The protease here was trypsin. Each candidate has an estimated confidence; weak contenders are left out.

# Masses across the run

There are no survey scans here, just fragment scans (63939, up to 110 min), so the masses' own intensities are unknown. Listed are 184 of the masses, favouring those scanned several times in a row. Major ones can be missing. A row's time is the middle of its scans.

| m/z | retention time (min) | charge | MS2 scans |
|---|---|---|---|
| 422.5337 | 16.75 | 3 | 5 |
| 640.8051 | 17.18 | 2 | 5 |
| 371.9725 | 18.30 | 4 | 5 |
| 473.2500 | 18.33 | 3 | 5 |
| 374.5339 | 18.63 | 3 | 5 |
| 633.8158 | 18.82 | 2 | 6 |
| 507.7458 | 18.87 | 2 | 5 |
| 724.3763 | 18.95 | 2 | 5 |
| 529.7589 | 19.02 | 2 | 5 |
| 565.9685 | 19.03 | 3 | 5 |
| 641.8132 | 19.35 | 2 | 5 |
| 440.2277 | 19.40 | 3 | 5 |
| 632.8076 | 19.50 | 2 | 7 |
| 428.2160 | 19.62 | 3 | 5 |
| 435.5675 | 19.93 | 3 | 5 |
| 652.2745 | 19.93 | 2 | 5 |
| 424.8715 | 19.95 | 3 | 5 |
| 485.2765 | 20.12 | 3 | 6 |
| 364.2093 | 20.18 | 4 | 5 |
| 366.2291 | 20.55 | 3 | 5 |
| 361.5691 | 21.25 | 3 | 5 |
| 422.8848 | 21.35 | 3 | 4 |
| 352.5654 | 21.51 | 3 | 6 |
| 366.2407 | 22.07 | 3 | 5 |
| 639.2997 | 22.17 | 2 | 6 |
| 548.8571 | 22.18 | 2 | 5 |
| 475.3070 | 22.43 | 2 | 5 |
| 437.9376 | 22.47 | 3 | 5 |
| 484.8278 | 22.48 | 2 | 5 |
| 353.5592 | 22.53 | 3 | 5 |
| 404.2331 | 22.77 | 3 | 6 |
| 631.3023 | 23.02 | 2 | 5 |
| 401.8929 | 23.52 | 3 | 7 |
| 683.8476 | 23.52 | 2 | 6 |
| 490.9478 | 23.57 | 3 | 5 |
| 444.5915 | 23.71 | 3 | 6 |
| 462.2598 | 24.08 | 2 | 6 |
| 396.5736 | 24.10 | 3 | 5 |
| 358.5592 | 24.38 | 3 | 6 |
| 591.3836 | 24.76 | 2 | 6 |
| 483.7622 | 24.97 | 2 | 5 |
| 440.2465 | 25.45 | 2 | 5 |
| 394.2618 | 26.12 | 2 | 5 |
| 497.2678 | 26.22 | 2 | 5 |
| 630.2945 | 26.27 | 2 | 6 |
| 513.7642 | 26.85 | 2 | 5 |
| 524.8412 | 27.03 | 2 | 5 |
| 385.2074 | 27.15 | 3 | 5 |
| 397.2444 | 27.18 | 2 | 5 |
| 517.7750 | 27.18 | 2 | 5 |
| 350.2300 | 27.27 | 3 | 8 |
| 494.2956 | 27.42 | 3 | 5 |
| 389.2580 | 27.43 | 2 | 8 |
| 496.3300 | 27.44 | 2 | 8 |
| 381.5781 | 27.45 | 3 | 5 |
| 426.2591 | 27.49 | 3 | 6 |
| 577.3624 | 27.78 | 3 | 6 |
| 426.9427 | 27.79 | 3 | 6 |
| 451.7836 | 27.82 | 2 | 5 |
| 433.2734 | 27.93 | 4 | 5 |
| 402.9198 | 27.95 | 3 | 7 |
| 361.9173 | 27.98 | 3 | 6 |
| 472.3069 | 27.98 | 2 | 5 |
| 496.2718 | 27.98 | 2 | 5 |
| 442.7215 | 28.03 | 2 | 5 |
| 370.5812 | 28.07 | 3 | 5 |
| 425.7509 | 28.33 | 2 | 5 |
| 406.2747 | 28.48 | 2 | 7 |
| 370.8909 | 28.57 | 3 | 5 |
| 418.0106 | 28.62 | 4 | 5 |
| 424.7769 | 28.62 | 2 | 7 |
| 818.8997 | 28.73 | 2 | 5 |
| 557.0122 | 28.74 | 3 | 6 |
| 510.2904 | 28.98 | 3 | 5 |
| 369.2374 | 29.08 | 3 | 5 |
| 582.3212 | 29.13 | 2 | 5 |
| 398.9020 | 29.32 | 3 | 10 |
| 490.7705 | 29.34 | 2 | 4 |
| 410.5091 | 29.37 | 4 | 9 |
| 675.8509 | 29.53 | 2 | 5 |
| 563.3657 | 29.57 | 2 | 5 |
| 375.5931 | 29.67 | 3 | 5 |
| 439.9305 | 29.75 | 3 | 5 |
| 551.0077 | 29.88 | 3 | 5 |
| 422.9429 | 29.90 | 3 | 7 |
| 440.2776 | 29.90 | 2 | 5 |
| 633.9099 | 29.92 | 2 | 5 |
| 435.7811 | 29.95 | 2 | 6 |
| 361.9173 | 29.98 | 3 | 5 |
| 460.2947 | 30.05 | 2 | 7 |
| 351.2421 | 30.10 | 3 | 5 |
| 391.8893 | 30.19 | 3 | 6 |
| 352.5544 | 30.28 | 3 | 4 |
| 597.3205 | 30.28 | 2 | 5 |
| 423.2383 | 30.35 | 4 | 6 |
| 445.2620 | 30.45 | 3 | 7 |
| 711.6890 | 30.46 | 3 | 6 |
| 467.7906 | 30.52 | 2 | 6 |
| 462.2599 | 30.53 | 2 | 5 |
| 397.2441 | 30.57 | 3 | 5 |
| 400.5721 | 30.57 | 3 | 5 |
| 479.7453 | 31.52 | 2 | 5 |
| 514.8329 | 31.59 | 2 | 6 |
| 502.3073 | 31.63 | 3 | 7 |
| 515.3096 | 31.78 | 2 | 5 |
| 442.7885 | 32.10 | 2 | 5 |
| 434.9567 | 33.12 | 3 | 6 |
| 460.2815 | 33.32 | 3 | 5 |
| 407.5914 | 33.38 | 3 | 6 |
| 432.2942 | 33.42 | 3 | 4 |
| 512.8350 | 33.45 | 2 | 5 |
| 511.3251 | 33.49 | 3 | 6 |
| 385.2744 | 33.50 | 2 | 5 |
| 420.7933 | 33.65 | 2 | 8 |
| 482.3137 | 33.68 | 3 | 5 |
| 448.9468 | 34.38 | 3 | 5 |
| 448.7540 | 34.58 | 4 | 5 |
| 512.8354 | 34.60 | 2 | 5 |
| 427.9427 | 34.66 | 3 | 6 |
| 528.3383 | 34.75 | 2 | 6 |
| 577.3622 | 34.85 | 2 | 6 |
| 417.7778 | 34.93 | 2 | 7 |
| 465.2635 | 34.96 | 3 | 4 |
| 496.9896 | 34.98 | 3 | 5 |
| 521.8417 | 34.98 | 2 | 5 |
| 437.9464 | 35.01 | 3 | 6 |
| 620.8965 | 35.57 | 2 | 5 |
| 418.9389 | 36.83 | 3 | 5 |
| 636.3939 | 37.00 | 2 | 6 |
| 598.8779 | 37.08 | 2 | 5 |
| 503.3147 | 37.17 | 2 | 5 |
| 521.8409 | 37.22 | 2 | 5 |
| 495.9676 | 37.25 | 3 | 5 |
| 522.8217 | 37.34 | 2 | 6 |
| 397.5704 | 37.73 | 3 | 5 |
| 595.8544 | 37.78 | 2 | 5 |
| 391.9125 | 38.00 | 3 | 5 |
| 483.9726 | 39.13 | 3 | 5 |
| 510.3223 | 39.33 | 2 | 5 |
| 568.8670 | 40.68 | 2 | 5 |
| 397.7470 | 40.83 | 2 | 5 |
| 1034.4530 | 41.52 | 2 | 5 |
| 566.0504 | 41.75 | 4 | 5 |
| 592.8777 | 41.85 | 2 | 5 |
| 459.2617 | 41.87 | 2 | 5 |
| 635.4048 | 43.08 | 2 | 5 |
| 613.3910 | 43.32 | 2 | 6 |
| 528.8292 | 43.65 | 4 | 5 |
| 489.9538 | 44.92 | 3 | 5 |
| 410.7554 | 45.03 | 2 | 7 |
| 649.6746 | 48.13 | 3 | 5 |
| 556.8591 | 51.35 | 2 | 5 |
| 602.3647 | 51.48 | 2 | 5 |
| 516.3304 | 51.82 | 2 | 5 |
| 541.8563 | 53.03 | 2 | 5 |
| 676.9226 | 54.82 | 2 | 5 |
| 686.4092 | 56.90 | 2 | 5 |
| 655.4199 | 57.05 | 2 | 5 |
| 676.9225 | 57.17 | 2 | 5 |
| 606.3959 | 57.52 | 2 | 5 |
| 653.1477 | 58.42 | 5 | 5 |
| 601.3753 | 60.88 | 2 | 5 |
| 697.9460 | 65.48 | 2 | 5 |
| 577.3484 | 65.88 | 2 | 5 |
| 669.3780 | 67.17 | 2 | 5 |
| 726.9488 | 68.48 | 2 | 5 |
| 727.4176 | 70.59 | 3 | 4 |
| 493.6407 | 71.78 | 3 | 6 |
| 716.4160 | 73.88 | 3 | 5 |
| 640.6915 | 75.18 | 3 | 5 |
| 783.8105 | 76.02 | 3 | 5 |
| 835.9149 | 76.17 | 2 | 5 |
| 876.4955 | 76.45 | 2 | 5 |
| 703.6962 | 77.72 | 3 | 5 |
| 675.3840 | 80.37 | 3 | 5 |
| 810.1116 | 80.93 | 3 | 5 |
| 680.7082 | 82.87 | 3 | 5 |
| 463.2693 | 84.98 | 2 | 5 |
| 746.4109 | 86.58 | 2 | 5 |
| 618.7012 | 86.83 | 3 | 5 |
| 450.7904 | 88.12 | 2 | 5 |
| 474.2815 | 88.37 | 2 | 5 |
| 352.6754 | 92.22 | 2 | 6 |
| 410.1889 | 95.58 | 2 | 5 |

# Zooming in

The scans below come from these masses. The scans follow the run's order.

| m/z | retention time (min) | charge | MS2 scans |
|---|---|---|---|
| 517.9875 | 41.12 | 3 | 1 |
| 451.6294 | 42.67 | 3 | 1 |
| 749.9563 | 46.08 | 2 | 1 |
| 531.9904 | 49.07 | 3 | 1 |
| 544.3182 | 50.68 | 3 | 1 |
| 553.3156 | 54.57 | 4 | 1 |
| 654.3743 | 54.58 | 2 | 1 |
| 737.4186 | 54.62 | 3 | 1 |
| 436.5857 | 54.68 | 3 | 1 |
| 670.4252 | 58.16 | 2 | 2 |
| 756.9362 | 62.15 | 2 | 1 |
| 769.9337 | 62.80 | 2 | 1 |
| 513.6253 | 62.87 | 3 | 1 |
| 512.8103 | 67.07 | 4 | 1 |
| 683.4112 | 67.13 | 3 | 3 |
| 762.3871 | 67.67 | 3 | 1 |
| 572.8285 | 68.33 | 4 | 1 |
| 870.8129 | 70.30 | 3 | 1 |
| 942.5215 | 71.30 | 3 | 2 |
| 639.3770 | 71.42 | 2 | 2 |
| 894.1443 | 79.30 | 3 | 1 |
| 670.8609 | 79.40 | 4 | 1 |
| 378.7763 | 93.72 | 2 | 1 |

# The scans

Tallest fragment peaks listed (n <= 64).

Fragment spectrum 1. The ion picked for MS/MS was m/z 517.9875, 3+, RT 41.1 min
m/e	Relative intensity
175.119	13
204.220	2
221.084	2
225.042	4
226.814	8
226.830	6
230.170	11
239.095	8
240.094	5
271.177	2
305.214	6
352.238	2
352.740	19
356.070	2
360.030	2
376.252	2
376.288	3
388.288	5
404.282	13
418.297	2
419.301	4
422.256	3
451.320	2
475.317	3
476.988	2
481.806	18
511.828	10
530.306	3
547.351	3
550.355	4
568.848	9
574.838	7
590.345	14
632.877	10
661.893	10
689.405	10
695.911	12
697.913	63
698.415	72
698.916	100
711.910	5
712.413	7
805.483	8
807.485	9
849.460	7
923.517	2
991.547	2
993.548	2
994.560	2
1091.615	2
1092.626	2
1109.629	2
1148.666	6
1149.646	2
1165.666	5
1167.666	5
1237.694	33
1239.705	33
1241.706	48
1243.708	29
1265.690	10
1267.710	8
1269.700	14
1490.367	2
Interpretation: [+304.2071]-VADK[+304.2071]NQLR
Match confidence: very strong
Annotation:
175.119 y1
271.177 y2-NH3
305.214 cleaved tag
376.288 a1
404.282 b1
475.317 b2
481.806 y5++
511.828 b4++
530.306 y4
568.848 b5++
574.838 y7++
590.345 b3
632.877 b6++
1148.666 y7

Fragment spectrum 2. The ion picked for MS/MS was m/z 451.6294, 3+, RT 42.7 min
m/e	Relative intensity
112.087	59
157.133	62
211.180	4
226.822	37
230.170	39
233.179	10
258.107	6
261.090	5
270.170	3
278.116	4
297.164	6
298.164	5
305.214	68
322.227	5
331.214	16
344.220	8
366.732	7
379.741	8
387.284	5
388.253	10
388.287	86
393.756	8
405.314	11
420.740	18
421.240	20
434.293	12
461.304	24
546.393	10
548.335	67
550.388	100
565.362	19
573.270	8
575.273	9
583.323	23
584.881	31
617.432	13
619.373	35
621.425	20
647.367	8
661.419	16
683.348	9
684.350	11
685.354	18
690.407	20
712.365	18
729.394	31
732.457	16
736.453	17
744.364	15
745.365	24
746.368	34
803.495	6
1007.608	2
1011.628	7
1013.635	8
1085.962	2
Interpretation: ALK[+304.2071]DAVK[+304.2071]
Match confidence: strong
Annotation:
157.133 a2
305.214 cleaved tag
366.732 b4++
434.293 y1-NH3
550.388 y2
584.881 y5++
617.432 b3
619.373 internal K[+304.2071]DA
621.425 y3
661.419 internal LK[+304.2071]D
732.457 b4
736.453 y4
803.495 b5

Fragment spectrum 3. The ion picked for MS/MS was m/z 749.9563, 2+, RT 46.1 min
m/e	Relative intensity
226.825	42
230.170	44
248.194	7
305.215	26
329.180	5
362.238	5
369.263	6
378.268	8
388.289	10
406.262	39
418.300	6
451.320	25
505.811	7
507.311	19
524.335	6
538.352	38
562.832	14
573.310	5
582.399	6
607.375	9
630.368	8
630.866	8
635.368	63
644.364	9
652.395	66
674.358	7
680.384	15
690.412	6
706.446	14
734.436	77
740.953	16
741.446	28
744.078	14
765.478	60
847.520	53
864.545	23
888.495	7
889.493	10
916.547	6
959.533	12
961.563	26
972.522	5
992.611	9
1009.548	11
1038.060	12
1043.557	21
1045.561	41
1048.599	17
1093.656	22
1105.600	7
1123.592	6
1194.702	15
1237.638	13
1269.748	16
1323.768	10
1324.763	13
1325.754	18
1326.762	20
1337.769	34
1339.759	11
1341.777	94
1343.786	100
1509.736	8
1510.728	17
Interpretation: [+304.2071]-TTQVINSK[+304.2071]
Match confidence: very strong
Annotation:
305.215 cleaved tag
329.180 internal TQV
378.268 a1
406.262 b1
451.320 y1
507.311 b2
538.352 y2
607.375 a3
635.368 b3
652.395 y3
706.446 a4
734.436 b4
740.953 parent-H2O++
741.446 parent-NH3++
765.478 y4
847.520 b5
864.545 y5
961.563 b6
992.611 y6
1048.599 b7
1093.656 y7

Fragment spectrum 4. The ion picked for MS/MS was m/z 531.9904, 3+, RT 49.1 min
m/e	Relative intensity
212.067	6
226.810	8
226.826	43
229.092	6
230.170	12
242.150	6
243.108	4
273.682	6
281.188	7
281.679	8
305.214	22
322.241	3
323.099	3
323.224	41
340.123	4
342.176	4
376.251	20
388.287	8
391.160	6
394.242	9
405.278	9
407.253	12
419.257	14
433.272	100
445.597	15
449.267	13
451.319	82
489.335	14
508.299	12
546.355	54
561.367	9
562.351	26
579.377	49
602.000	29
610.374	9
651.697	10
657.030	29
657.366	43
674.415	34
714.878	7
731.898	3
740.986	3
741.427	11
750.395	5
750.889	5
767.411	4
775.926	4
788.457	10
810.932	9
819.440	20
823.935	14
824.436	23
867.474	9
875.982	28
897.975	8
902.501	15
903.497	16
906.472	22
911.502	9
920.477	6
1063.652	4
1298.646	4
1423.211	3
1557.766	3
Interpretation: [+304.2071]-QLQNNLQK[+304.2071]
Match confidence: very strong
Annotation:
281.679 y2-NH3++
305.214 cleaved tag
342.176 internal NNL
405.278 a1
433.272 b1
451.319 y1
546.355 b2
561.367 y2-H2O
562.351 y2-NH3
579.377 y2
674.415 b3
788.457 b4
902.501 b5
903.497 b5 isotope

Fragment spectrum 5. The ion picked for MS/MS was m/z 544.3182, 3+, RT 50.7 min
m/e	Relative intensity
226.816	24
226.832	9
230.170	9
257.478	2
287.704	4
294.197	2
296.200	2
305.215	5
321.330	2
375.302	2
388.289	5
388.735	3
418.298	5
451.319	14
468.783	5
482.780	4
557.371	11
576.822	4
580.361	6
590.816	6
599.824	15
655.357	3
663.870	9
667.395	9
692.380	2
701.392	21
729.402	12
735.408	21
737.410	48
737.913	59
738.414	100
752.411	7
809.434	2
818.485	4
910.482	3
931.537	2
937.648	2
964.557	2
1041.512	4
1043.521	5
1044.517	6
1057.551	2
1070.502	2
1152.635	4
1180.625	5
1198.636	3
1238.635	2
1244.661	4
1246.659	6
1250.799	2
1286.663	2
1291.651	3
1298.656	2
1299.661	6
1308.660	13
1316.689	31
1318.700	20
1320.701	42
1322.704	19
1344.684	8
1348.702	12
Interpretation: [+304.2071]-IRFNESEK[+304.2071]
Match confidence: strong
Annotation:
287.704 b2++
305.215 cleaved tag
418.298 b1
451.319 y1
482.780 b5++
557.371 b2-NH3
580.361 y2
590.816 b7++
667.395 y3
818.485 b4-NH3
910.482 y5
964.557 b5
1057.551 y6
1152.635 a7
1180.625 b7

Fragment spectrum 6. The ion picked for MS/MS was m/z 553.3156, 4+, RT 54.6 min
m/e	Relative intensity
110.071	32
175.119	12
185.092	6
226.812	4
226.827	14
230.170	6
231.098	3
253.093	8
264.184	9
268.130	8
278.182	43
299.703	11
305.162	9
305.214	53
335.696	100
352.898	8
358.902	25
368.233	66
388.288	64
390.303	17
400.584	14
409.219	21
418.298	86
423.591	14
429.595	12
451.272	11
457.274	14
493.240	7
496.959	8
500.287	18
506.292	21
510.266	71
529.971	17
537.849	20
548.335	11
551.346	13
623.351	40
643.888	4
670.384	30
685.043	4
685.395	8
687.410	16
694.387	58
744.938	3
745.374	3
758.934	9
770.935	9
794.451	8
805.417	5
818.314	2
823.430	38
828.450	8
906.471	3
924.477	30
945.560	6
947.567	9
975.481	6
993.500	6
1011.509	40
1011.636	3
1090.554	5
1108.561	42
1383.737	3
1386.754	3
Interpretation: [+304.2071]-IHDK[+304.2071]PSTEAITSFR
Match confidence: very strong
Annotation:
110.071 H immonium
175.119 y1
185.092 internal PS
231.098 internal TE
253.093 internal HD
278.182 b2++
305.162 y2-NH3
305.214 cleaved tag
335.696 b3++
368.233 b4+++
390.303 a1
400.584 b5+++
409.219 y3
418.298 b1
429.595 b6+++
493.240 y4-NH3
506.292 b8+++
510.266 y4
529.971 b9+++
548.335 internal DK[+304.2071]
623.351 y5
643.888 b6++
670.384 b3
685.395 internal HDK[+304.2071]
694.387 y6
758.934 b8++
770.935 y11++
794.451 b9++
805.417 y7-H2O
823.430 y7
828.450 y12++
906.471 y8-H2O
924.477 y8
993.500 y9-H2O
1011.509 y9
1090.554 y10-H2O
1108.561 y10

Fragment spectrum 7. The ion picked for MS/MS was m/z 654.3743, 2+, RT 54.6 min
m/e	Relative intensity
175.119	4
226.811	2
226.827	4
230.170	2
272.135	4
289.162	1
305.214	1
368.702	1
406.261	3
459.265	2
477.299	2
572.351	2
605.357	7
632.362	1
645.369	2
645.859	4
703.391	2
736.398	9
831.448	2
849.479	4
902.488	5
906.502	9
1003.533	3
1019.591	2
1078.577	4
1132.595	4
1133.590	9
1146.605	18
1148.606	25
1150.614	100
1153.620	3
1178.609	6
Interpretation: [+304.2071]-TAQMLGINR
Match confidence: very strong
Annotation:
175.119 y1
272.135 y2-NH3
289.162 y2
305.214 cleaved tag
406.261 b1
459.265 y4
477.299 b2
572.351 y5
605.357 b3
645.369 parent-H2O++
645.859 parent-NH3++
703.391 y6
736.398 b4
831.448 y7
849.479 b5
902.488 y8
906.502 b6
1019.591 b7

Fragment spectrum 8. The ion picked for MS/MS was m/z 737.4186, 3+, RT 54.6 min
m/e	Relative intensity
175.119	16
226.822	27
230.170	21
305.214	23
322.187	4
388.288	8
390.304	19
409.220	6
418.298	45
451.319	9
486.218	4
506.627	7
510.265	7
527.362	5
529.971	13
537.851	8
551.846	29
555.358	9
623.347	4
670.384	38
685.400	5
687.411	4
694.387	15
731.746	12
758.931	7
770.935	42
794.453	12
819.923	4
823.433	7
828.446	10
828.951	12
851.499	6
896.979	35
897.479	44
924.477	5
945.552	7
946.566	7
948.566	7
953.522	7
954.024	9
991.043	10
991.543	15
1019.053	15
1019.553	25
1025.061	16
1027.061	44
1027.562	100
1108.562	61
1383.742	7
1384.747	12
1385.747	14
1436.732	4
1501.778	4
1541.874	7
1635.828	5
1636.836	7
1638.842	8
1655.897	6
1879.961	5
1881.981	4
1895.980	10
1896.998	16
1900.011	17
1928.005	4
The same neutral mass as scan 6, at another charge and at about the same time. Shared peaks include that scan's y4, y5, y6, y7, y8, y10, y11++ and y12++.
Interpretation: [+304.2071]-IHDK[+304.2071]PSTEAITSFR
Match confidence: very strong
Annotation:
175.119 y1
305.214 cleaved tag
322.187 y2
390.304 a1
409.220 y3
418.298 b1
486.218 internal PSTEA
510.265 y4
527.362 a2
551.846 b4++
555.358 b2
623.347 y5
670.384 b3
685.400 b7-H2O++
694.387 y6
731.746 parent-NH3+++
758.931 b8++
770.935 y11++
794.453 b9++
823.433 y7
828.446 y12++
828.951 y12++ isotope
896.979 y13++
897.479 y13++ isotope
924.477 y8
1108.562 y10
1655.897 y12

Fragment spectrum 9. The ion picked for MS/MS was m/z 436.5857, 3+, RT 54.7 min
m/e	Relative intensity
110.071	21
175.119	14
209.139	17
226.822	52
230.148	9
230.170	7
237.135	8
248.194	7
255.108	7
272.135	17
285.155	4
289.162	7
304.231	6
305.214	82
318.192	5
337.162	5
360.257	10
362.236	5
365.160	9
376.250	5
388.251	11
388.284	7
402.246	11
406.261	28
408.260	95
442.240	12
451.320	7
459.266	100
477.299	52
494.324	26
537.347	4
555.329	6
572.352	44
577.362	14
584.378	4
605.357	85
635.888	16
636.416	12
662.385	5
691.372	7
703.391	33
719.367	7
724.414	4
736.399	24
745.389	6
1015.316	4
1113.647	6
The same neutral mass as scan 7, in a different charge state and at about the same time. The peaks in common include that scan's b2, b3, b4, y1, y2, y4, y5 and y6.
Interpretation: [+304.2071]-TAQMLGINR
Match confidence: very strong
Annotation:
175.119 y1
272.135 y2-NH3
285.155 internal GIN
289.162 y2
305.214 cleaved tag
402.246 y3
406.261 b1
442.240 y4-NH3
459.266 y4
477.299 b2
555.329 y5-NH3
572.352 y5
577.362 a3
605.357 b3
703.391 y6
719.367 b4-NH3
736.399 b4

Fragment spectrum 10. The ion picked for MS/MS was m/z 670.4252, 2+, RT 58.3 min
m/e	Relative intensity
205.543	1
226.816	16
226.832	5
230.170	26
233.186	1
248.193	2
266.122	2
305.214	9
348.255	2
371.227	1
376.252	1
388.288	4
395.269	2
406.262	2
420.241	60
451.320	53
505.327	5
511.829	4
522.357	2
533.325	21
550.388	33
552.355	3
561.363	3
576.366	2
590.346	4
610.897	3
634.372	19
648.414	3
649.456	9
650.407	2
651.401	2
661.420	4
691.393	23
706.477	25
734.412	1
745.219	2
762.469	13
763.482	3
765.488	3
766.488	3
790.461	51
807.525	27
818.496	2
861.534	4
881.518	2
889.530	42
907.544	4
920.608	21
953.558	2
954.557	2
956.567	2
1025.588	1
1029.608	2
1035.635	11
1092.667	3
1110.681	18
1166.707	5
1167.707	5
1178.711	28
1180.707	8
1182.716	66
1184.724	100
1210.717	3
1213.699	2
Interpretation: [+304.2071]-DITGVVK[+304.2071]
Match confidence: very strong
Annotation:
305.214 cleaved tag
371.227 internal ITGV
420.241 b1
451.320 y1
505.327 a2
533.325 b2
550.388 y2
634.372 b3
649.456 y3
661.420 parent-H2O++
691.393 b4
706.477 y4
762.469 a5
790.461 b5
807.525 y5
861.534 a6
889.530 b6
920.608 y6

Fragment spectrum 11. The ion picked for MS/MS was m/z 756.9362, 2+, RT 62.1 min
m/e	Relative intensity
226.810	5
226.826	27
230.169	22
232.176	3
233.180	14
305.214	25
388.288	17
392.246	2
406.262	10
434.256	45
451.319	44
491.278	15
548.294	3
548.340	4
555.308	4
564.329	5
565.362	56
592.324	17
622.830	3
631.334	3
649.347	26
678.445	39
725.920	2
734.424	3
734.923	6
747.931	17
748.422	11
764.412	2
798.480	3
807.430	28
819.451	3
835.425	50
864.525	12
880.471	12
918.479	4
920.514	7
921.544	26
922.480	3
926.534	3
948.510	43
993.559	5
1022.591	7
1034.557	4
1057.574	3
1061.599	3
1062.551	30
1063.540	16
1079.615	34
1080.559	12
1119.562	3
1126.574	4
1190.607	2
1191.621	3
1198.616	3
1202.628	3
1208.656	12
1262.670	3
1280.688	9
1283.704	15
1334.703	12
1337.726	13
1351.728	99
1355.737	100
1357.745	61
Interpretation: [+304.2071]-EGTGWLNK[+304.2071]
Match confidence: very strong
Annotation:
305.214 cleaved tag
406.262 a1
434.256 b1
451.319 y1
491.278 b2
548.340 y2-NH3
564.329 a3
565.362 y2
592.324 b3
631.334 b4-H2O
649.347 b4
678.445 y3
747.931 parent-H2O++
748.422 parent-NH3++
807.430 a5
835.425 b5
864.525 y4
920.514 a6
921.544 y5
948.510 b6
1022.591 y6
1034.557 a7
1061.599 y7-H2O
1062.551 b7
1079.615 y7

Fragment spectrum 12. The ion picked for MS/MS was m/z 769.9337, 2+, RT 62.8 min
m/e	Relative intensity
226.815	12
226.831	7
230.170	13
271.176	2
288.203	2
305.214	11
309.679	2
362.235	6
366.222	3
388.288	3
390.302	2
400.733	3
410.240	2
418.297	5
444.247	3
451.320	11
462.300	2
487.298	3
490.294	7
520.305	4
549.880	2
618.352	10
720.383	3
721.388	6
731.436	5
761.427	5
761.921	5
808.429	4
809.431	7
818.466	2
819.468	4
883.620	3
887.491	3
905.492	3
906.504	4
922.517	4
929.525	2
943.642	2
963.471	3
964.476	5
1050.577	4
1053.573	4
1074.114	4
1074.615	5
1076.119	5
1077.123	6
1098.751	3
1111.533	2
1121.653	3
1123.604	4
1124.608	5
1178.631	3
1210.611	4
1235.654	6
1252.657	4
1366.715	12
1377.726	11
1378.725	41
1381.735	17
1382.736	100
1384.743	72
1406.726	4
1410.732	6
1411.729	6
Interpretation: [+304.2071]-GQQLSSFAQLR
Match confidence: strong
Annotation:
271.176 y2-NH3
288.203 y2
305.214 cleaved tag
362.235 b1
462.300 a2
487.298 y4
490.294 b2
618.352 b3
731.436 b4
808.429 y7
818.466 b5
887.491 b6-H2O
905.492 b6
1123.604 b8
1124.608 b8 isotope

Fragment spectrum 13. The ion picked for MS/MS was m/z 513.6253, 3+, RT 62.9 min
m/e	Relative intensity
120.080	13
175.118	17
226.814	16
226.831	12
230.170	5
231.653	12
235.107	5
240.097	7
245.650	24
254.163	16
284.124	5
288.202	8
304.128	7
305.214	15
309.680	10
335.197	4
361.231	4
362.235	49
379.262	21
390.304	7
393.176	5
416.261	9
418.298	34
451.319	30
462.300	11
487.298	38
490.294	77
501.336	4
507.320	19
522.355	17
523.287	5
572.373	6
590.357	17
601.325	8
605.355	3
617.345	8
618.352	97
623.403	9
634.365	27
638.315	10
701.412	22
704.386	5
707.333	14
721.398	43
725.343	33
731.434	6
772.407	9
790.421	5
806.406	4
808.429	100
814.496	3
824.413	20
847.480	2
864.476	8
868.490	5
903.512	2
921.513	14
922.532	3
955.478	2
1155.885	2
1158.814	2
The same neutral mass as scan 12, at another charge and at about the same time. The peaks in common include that scan's b1, b2, b3, b4, y2, y4 and y7.
Interpretation: [+304.2071]-GQQLSSFAQLR
Match confidence: very strong
Annotation:
120.080 F immonium
175.118 y1
235.107 internal SF
288.202 y2
305.214 cleaved tag
362.235 b1
393.176 internal SSFA
416.261 y3
462.300 a2
487.298 y4
490.294 b2
590.357 a3
601.325 b3-NH3
617.345 y5-NH3
618.352 b3
634.365 y5
721.398 y6
731.434 b4
790.421 y7-H2O
808.429 y7
921.513 y8

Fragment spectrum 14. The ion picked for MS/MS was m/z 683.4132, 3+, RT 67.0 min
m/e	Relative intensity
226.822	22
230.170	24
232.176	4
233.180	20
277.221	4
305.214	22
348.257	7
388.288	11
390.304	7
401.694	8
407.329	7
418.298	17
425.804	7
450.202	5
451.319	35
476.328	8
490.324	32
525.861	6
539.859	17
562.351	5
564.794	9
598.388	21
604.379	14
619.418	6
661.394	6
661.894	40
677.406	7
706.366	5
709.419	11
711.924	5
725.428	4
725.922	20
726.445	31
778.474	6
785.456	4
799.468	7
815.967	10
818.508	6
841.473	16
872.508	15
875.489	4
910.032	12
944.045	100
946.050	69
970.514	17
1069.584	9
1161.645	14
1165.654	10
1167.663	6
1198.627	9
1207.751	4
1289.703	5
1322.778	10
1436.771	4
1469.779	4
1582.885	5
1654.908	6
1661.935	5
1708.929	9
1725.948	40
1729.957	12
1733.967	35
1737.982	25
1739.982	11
Interpretation: [+304.2071]-LK[+304.2071]EVEDQFK[+304.2071]
Match confidence: very strong
Annotation:
305.214 cleaved tag
390.304 a1
418.298 b1
425.804 b2++
451.319 y1
490.324 b3++
539.859 b4++
598.388 y2
604.379 b5++
661.894 b6++
677.406 parent-H2O+++
709.419 y3-NH3
725.922 b7++
726.445 y3
815.967 y8++
841.473 y4
970.514 y5
1069.584 y6
1198.627 y7
1207.751 b5
1322.778 b6

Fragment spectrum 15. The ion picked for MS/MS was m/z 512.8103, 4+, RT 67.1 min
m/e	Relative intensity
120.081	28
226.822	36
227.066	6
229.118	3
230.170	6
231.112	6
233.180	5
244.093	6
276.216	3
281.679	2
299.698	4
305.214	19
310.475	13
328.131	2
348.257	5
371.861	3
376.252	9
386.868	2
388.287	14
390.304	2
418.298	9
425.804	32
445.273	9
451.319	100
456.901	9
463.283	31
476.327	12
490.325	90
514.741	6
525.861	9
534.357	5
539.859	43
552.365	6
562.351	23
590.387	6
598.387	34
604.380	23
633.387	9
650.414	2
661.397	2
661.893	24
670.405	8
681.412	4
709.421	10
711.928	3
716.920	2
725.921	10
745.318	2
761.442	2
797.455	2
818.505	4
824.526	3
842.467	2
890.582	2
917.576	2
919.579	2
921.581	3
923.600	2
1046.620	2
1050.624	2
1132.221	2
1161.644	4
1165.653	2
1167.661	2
Same neutral mass as scan 14, in a different charge state and at about the same time. Shared peaks include that scan's b2++, b3++, b4++, b5++, b6++, b7++, y1 and y2.
Interpretation: [+304.2071]-LK[+304.2071]EVEDQFK[+304.2071]
Match confidence: strong
Other candidates: [+304.2071]-LK[+304.2071]EIDDQFK[+304.2071] - very weak
Annotation, taking the likeliest candidate:
120.081 F immonium
229.118 internal EV
244.093 internal DQ
299.698 y2++
305.214 cleaved tag
390.304 a1
418.298 b1
425.804 b2++
451.319 y1
490.325 b3++
534.357 internal K[+304.2071]E-CO
539.859 b4++
562.351 internal K[+304.2071]E
598.387 y2
604.380 b5++
661.893 b6++
709.421 y3-NH3
716.920 b7-H2O++
725.921 b7++

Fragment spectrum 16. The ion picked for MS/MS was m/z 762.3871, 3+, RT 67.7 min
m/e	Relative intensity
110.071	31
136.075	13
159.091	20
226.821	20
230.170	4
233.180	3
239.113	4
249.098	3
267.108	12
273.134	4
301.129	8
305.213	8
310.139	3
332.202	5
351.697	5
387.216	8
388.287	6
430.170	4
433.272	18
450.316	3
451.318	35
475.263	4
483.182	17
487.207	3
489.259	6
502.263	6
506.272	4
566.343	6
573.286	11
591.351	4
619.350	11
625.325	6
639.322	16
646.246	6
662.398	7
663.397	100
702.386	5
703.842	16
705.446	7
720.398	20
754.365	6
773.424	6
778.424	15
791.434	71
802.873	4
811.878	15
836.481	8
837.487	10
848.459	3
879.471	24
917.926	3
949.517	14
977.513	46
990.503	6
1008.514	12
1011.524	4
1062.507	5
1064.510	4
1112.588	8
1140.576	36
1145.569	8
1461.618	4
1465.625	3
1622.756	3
Interpretation: [+304.2071]-QWTAWYHETDPDK[+304.2071]
Match confidence: very strong
Annotation:
110.071 H immonium
136.075 Y immonium
159.091 W immonium
239.113 internal HE-CO
249.098 internal HE-H2O
267.108 internal HE
273.134 internal YH-CO
301.129 internal YH
305.213 cleaved tag
332.202 y3++
430.170 internal YHE
433.272 b1
451.318 y1
483.182 internal HETD
487.207 internal WYH
566.343 y2
573.286 y7++
591.351 a2
619.350 b2
639.322 b7++
663.397 y3
702.386 b3-H2O
703.842 b8++
720.398 b3
754.365 b9++
773.424 b4-H2O
778.424 y4
791.434 b4
802.873 b10-H2O++
811.878 b10++
879.471 y5
917.926 b12++
949.517 a5
977.513 b5
990.503 y6-H2O
1008.514 y6
1112.588 a6
1140.576 b6
1145.569 y7
1622.756 b10

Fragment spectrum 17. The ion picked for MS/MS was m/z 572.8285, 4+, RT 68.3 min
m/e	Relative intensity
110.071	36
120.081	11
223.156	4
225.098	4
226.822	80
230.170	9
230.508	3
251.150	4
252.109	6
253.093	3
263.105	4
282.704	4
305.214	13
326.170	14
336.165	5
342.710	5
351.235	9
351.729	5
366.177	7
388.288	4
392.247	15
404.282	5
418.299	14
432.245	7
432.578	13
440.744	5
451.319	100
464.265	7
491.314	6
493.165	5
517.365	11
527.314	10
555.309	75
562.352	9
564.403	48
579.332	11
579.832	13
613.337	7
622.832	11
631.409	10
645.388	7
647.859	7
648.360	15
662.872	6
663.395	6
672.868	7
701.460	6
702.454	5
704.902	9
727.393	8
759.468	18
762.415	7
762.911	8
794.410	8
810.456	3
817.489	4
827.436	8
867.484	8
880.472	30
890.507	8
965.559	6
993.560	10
Interpretation: [+304.2071]-LVNAGMPTHVEAEALK[+304.2071]
Match confidence: very strong
Annotation:
110.071 H immonium
282.704 y2++
305.214 cleaved tag
336.165 internal PTH
366.177 internal HVE
418.299 b1
451.319 y1
517.365 b2
564.403 y2
613.337 b9++
631.409 b3
662.872 b10++
727.393 b11++
759.468 b5
762.911 b12++
827.436 b13++
890.507 b6

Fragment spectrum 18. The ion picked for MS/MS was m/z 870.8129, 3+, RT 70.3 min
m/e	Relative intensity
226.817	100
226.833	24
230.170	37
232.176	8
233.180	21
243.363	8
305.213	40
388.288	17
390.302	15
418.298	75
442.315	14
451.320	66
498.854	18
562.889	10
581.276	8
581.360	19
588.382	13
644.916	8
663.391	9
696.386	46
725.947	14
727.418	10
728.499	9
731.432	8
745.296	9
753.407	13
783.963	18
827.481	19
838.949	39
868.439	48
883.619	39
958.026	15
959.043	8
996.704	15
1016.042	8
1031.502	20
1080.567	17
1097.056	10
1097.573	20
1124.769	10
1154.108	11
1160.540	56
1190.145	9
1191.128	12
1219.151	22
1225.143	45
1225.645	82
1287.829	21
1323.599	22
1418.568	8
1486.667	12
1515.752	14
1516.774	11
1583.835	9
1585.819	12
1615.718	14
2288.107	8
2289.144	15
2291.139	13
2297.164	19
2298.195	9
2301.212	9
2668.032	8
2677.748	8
Interpretation: [+304.2071]-IYDGDYEYYQLK[+304.2071]K[+304.2071]
Match confidence: very strong
Annotation:
305.213 cleaved tag
390.302 a1
418.298 b1
442.315 y2++
451.320 y1
498.854 y3++
562.889 y4++
581.360 b2
696.386 b3
725.947 y6++
753.407 b4
868.439 b5
883.619 y2
958.026 y10++
996.704 y3
1031.502 b6
1080.567 b12++
1097.056 y12++
1124.769 y4
1160.540 b7
1287.829 y5
1323.599 b8
1486.667 b9

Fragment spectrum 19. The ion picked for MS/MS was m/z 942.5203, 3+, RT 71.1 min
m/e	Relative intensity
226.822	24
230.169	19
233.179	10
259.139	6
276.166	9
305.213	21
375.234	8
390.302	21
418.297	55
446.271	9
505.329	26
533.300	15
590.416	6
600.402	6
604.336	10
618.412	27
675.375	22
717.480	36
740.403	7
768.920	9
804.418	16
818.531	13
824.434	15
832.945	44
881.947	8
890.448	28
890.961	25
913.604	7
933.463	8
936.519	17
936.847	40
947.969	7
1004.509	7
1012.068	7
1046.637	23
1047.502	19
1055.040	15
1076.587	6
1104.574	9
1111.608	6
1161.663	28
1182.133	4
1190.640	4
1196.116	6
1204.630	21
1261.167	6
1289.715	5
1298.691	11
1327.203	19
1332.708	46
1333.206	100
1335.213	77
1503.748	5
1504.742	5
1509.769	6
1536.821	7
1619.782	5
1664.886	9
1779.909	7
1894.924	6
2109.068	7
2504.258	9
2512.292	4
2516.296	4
Interpretation: [+304.2071]-ISLVTLDDQGK[+304.2071]NEEAASAVTR
Match confidence: very strong
Annotation:
259.139 y2-NH3
276.166 y2
305.213 cleaved tag
375.234 y3
390.302 a1
418.297 b1
446.271 y4
505.329 b2
533.300 y5
590.416 a3
600.402 b3-H2O
604.336 y6
618.412 b3
675.375 y7
717.480 b4
740.403 y11++
768.920 y12++
804.418 y8
818.531 b5
824.434 y13-NH3++
832.945 y13++
881.947 y14-NH3++
890.448 y14++
913.604 b6-H2O
933.463 y9
936.519 parent-H2O+++
936.847 parent-NH3+++
947.969 y15++
1004.509 y16++
1046.637 b7
1047.502 y10
1055.040 y17++
1104.574 y18++
1111.608 b15++
1161.663 b8
1182.133 b17-NH3++
1190.640 b17++
1196.116 y20-NH3++
1204.630 y20++
1289.715 b9
1536.821 y12
1664.886 y13
1779.909 y14
1894.924 y15
2109.068 y17

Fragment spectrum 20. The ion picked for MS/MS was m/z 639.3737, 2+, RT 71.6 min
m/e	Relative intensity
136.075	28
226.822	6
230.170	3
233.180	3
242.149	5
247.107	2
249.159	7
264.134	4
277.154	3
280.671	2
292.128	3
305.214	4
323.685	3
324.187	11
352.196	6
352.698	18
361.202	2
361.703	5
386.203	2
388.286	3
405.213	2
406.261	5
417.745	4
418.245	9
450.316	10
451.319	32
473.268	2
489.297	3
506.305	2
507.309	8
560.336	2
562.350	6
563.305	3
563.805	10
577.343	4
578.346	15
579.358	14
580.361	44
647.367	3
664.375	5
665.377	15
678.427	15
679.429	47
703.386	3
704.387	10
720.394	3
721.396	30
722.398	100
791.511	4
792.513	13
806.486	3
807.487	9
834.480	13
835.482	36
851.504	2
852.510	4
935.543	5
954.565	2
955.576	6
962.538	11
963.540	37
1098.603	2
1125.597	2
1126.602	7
Interpretation: no confident match
Seems to contain ions of: [+304.2071]-TTASGLQYIVEK[+304.2071], charge 3, m/z 640.04; its peaks: y1 451.319, b2 507.309, b3 578.346, y2 580.361, b4 665.377, y3 679.429, b5 722.398, y4 792.513, b6 835.482, y5 955.576, b7 963.540, b8 1126.602

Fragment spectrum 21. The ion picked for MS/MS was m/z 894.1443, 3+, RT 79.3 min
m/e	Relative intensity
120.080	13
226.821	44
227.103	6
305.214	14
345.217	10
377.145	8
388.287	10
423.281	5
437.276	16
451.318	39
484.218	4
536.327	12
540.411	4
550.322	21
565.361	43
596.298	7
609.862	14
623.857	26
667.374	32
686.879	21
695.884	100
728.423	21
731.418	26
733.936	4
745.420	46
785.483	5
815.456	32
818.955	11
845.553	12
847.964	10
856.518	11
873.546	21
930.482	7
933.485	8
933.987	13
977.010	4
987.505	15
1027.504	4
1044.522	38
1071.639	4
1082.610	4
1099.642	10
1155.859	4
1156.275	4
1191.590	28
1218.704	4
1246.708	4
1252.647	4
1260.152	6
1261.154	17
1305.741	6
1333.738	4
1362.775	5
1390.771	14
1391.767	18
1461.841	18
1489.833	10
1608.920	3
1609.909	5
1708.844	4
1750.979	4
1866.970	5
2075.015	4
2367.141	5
Interpretation: [+304.2071]-RVELAPEFSGVFGGDSYNK[+304.2071]
Match confidence: very strong
Annotation:
120.080 F immonium
227.103 internal PE
305.214 cleaved tag
345.217 b3++
377.145 internal FGGD
437.276 b5++
451.318 y1
550.322 b7++
565.361 y2
596.298 y8++
623.857 b8++
667.374 b9++
686.879 b10-H2O++
695.884 b10++
728.423 y3
745.420 b11++
785.483 b4-NH3
815.456 y4
818.955 b12++
845.553 a5
856.518 b5-NH3
873.546 b5
930.482 y5
933.485 b15++
933.987 b15++ isotope
977.010 b16++
987.505 y6
1027.504 y7-NH3
1044.522 y7
1071.639 a7
1082.610 b7-NH3
1099.642 b7
1191.590 y8
1246.708 b8
1305.741 a9
1333.738 b9
1362.775 a10
1390.771 b10
1391.767 b10 isotope
1461.841 a11
1489.833 b11

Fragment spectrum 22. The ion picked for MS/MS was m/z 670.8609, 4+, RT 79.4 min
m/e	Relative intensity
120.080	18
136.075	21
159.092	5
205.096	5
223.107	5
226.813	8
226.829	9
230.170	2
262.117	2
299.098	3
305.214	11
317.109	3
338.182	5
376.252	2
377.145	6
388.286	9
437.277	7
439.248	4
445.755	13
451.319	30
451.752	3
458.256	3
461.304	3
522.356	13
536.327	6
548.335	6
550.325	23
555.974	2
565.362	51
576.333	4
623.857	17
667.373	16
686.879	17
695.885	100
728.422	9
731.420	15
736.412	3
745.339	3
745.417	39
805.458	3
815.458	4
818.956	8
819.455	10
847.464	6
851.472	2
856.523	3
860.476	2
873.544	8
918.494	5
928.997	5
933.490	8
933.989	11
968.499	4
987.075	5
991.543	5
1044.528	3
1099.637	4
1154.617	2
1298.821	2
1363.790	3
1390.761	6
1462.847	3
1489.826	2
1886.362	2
Same neutral mass as scan 21, at another charge and at about the same time. Recurring here: scan 21's b11++, b12++, b15++, y1, y2, y3, y4 and y7.
Interpretation: [+304.2071]-RVELAPEFSGVFGGDSYNK[+304.2071]
Match confidence: very strong
Annotation:
120.080 F immonium
136.075 Y immonium
205.096 internal FG
262.117 internal FGG
305.214 cleaved tag
317.109 internal GGDS
377.145 internal FGGD
437.277 b5++
451.319 y1
548.335 y2-NH3
550.325 b7++
565.362 y2
623.857 b8++
667.373 b9++
686.879 b10-H2O++
695.885 b10++
728.422 y3
736.412 b11-H2O++
745.417 b11++
815.458 y4
818.956 b12++
819.455 b12++ isotope
847.464 b13++
856.523 b5-NH3
873.544 b5
933.490 b15++
933.989 b15++ isotope
968.499 b16-NH3++
1044.528 y7
1099.637 b7
1390.761 b10
1489.826 b11

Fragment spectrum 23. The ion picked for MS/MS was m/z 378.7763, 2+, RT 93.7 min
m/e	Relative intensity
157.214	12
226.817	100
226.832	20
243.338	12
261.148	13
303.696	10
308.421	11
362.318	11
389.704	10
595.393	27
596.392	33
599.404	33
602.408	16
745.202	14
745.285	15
Interpretation: no confident match

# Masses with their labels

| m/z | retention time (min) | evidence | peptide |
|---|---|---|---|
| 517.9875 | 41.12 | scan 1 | [+304.2071]-VADK[+304.2071]NQLR |
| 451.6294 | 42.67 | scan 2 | ALK[+304.2071]DAVK[+304.2071] |
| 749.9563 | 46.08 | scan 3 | [+304.2071]-TTQVINSK[+304.2071] |
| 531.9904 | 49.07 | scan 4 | [+304.2071]-QLQNNLQK[+304.2071] |
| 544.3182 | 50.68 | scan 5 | [+304.2071]-IRFNESEK[+304.2071] |
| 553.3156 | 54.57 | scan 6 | [+304.2071]-IHDK[+304.2071]PSTEAITSFR |
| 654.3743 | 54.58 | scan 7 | [+304.2071]-TAQMLGINR |
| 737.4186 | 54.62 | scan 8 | [+304.2071]-IHDK[+304.2071]PSTEAITSFR |
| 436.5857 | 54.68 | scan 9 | [+304.2071]-TAQMLGINR |
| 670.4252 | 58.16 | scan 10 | [+304.2071]-DITGVVK[+304.2071] |
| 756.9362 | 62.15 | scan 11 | [+304.2071]-EGTGWLNK[+304.2071] |
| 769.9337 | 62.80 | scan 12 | [+304.2071]-GQQLSSFAQLR |
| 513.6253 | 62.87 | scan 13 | [+304.2071]-GQQLSSFAQLR |
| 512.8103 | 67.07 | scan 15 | [+304.2071]-LK[+304.2071]EVEDQFK[+304.2071] |
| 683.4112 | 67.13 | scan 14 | [+304.2071]-LK[+304.2071]EVEDQFK[+304.2071] |
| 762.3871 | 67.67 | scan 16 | [+304.2071]-QWTAWYHETDPDK[+304.2071] |
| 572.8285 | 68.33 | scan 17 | [+304.2071]-LVNAGMPTHVEAEALK[+304.2071] |
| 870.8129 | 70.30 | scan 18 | [+304.2071]-IYDGDYEYYQLK[+304.2071]K[+304.2071] |
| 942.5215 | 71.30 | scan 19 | [+304.2071]-ISLVTLDDQGK[+304.2071]NEEAASAVTR |
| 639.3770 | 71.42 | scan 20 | unknown |
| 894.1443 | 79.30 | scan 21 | [+304.2071]-RVELAPEFSGVFGGDSYNK[+304.2071] |
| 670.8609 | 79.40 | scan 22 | [+304.2071]-RVELAPEFSGVFGGDSYNK[+304.2071] |
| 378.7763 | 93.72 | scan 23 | unknown |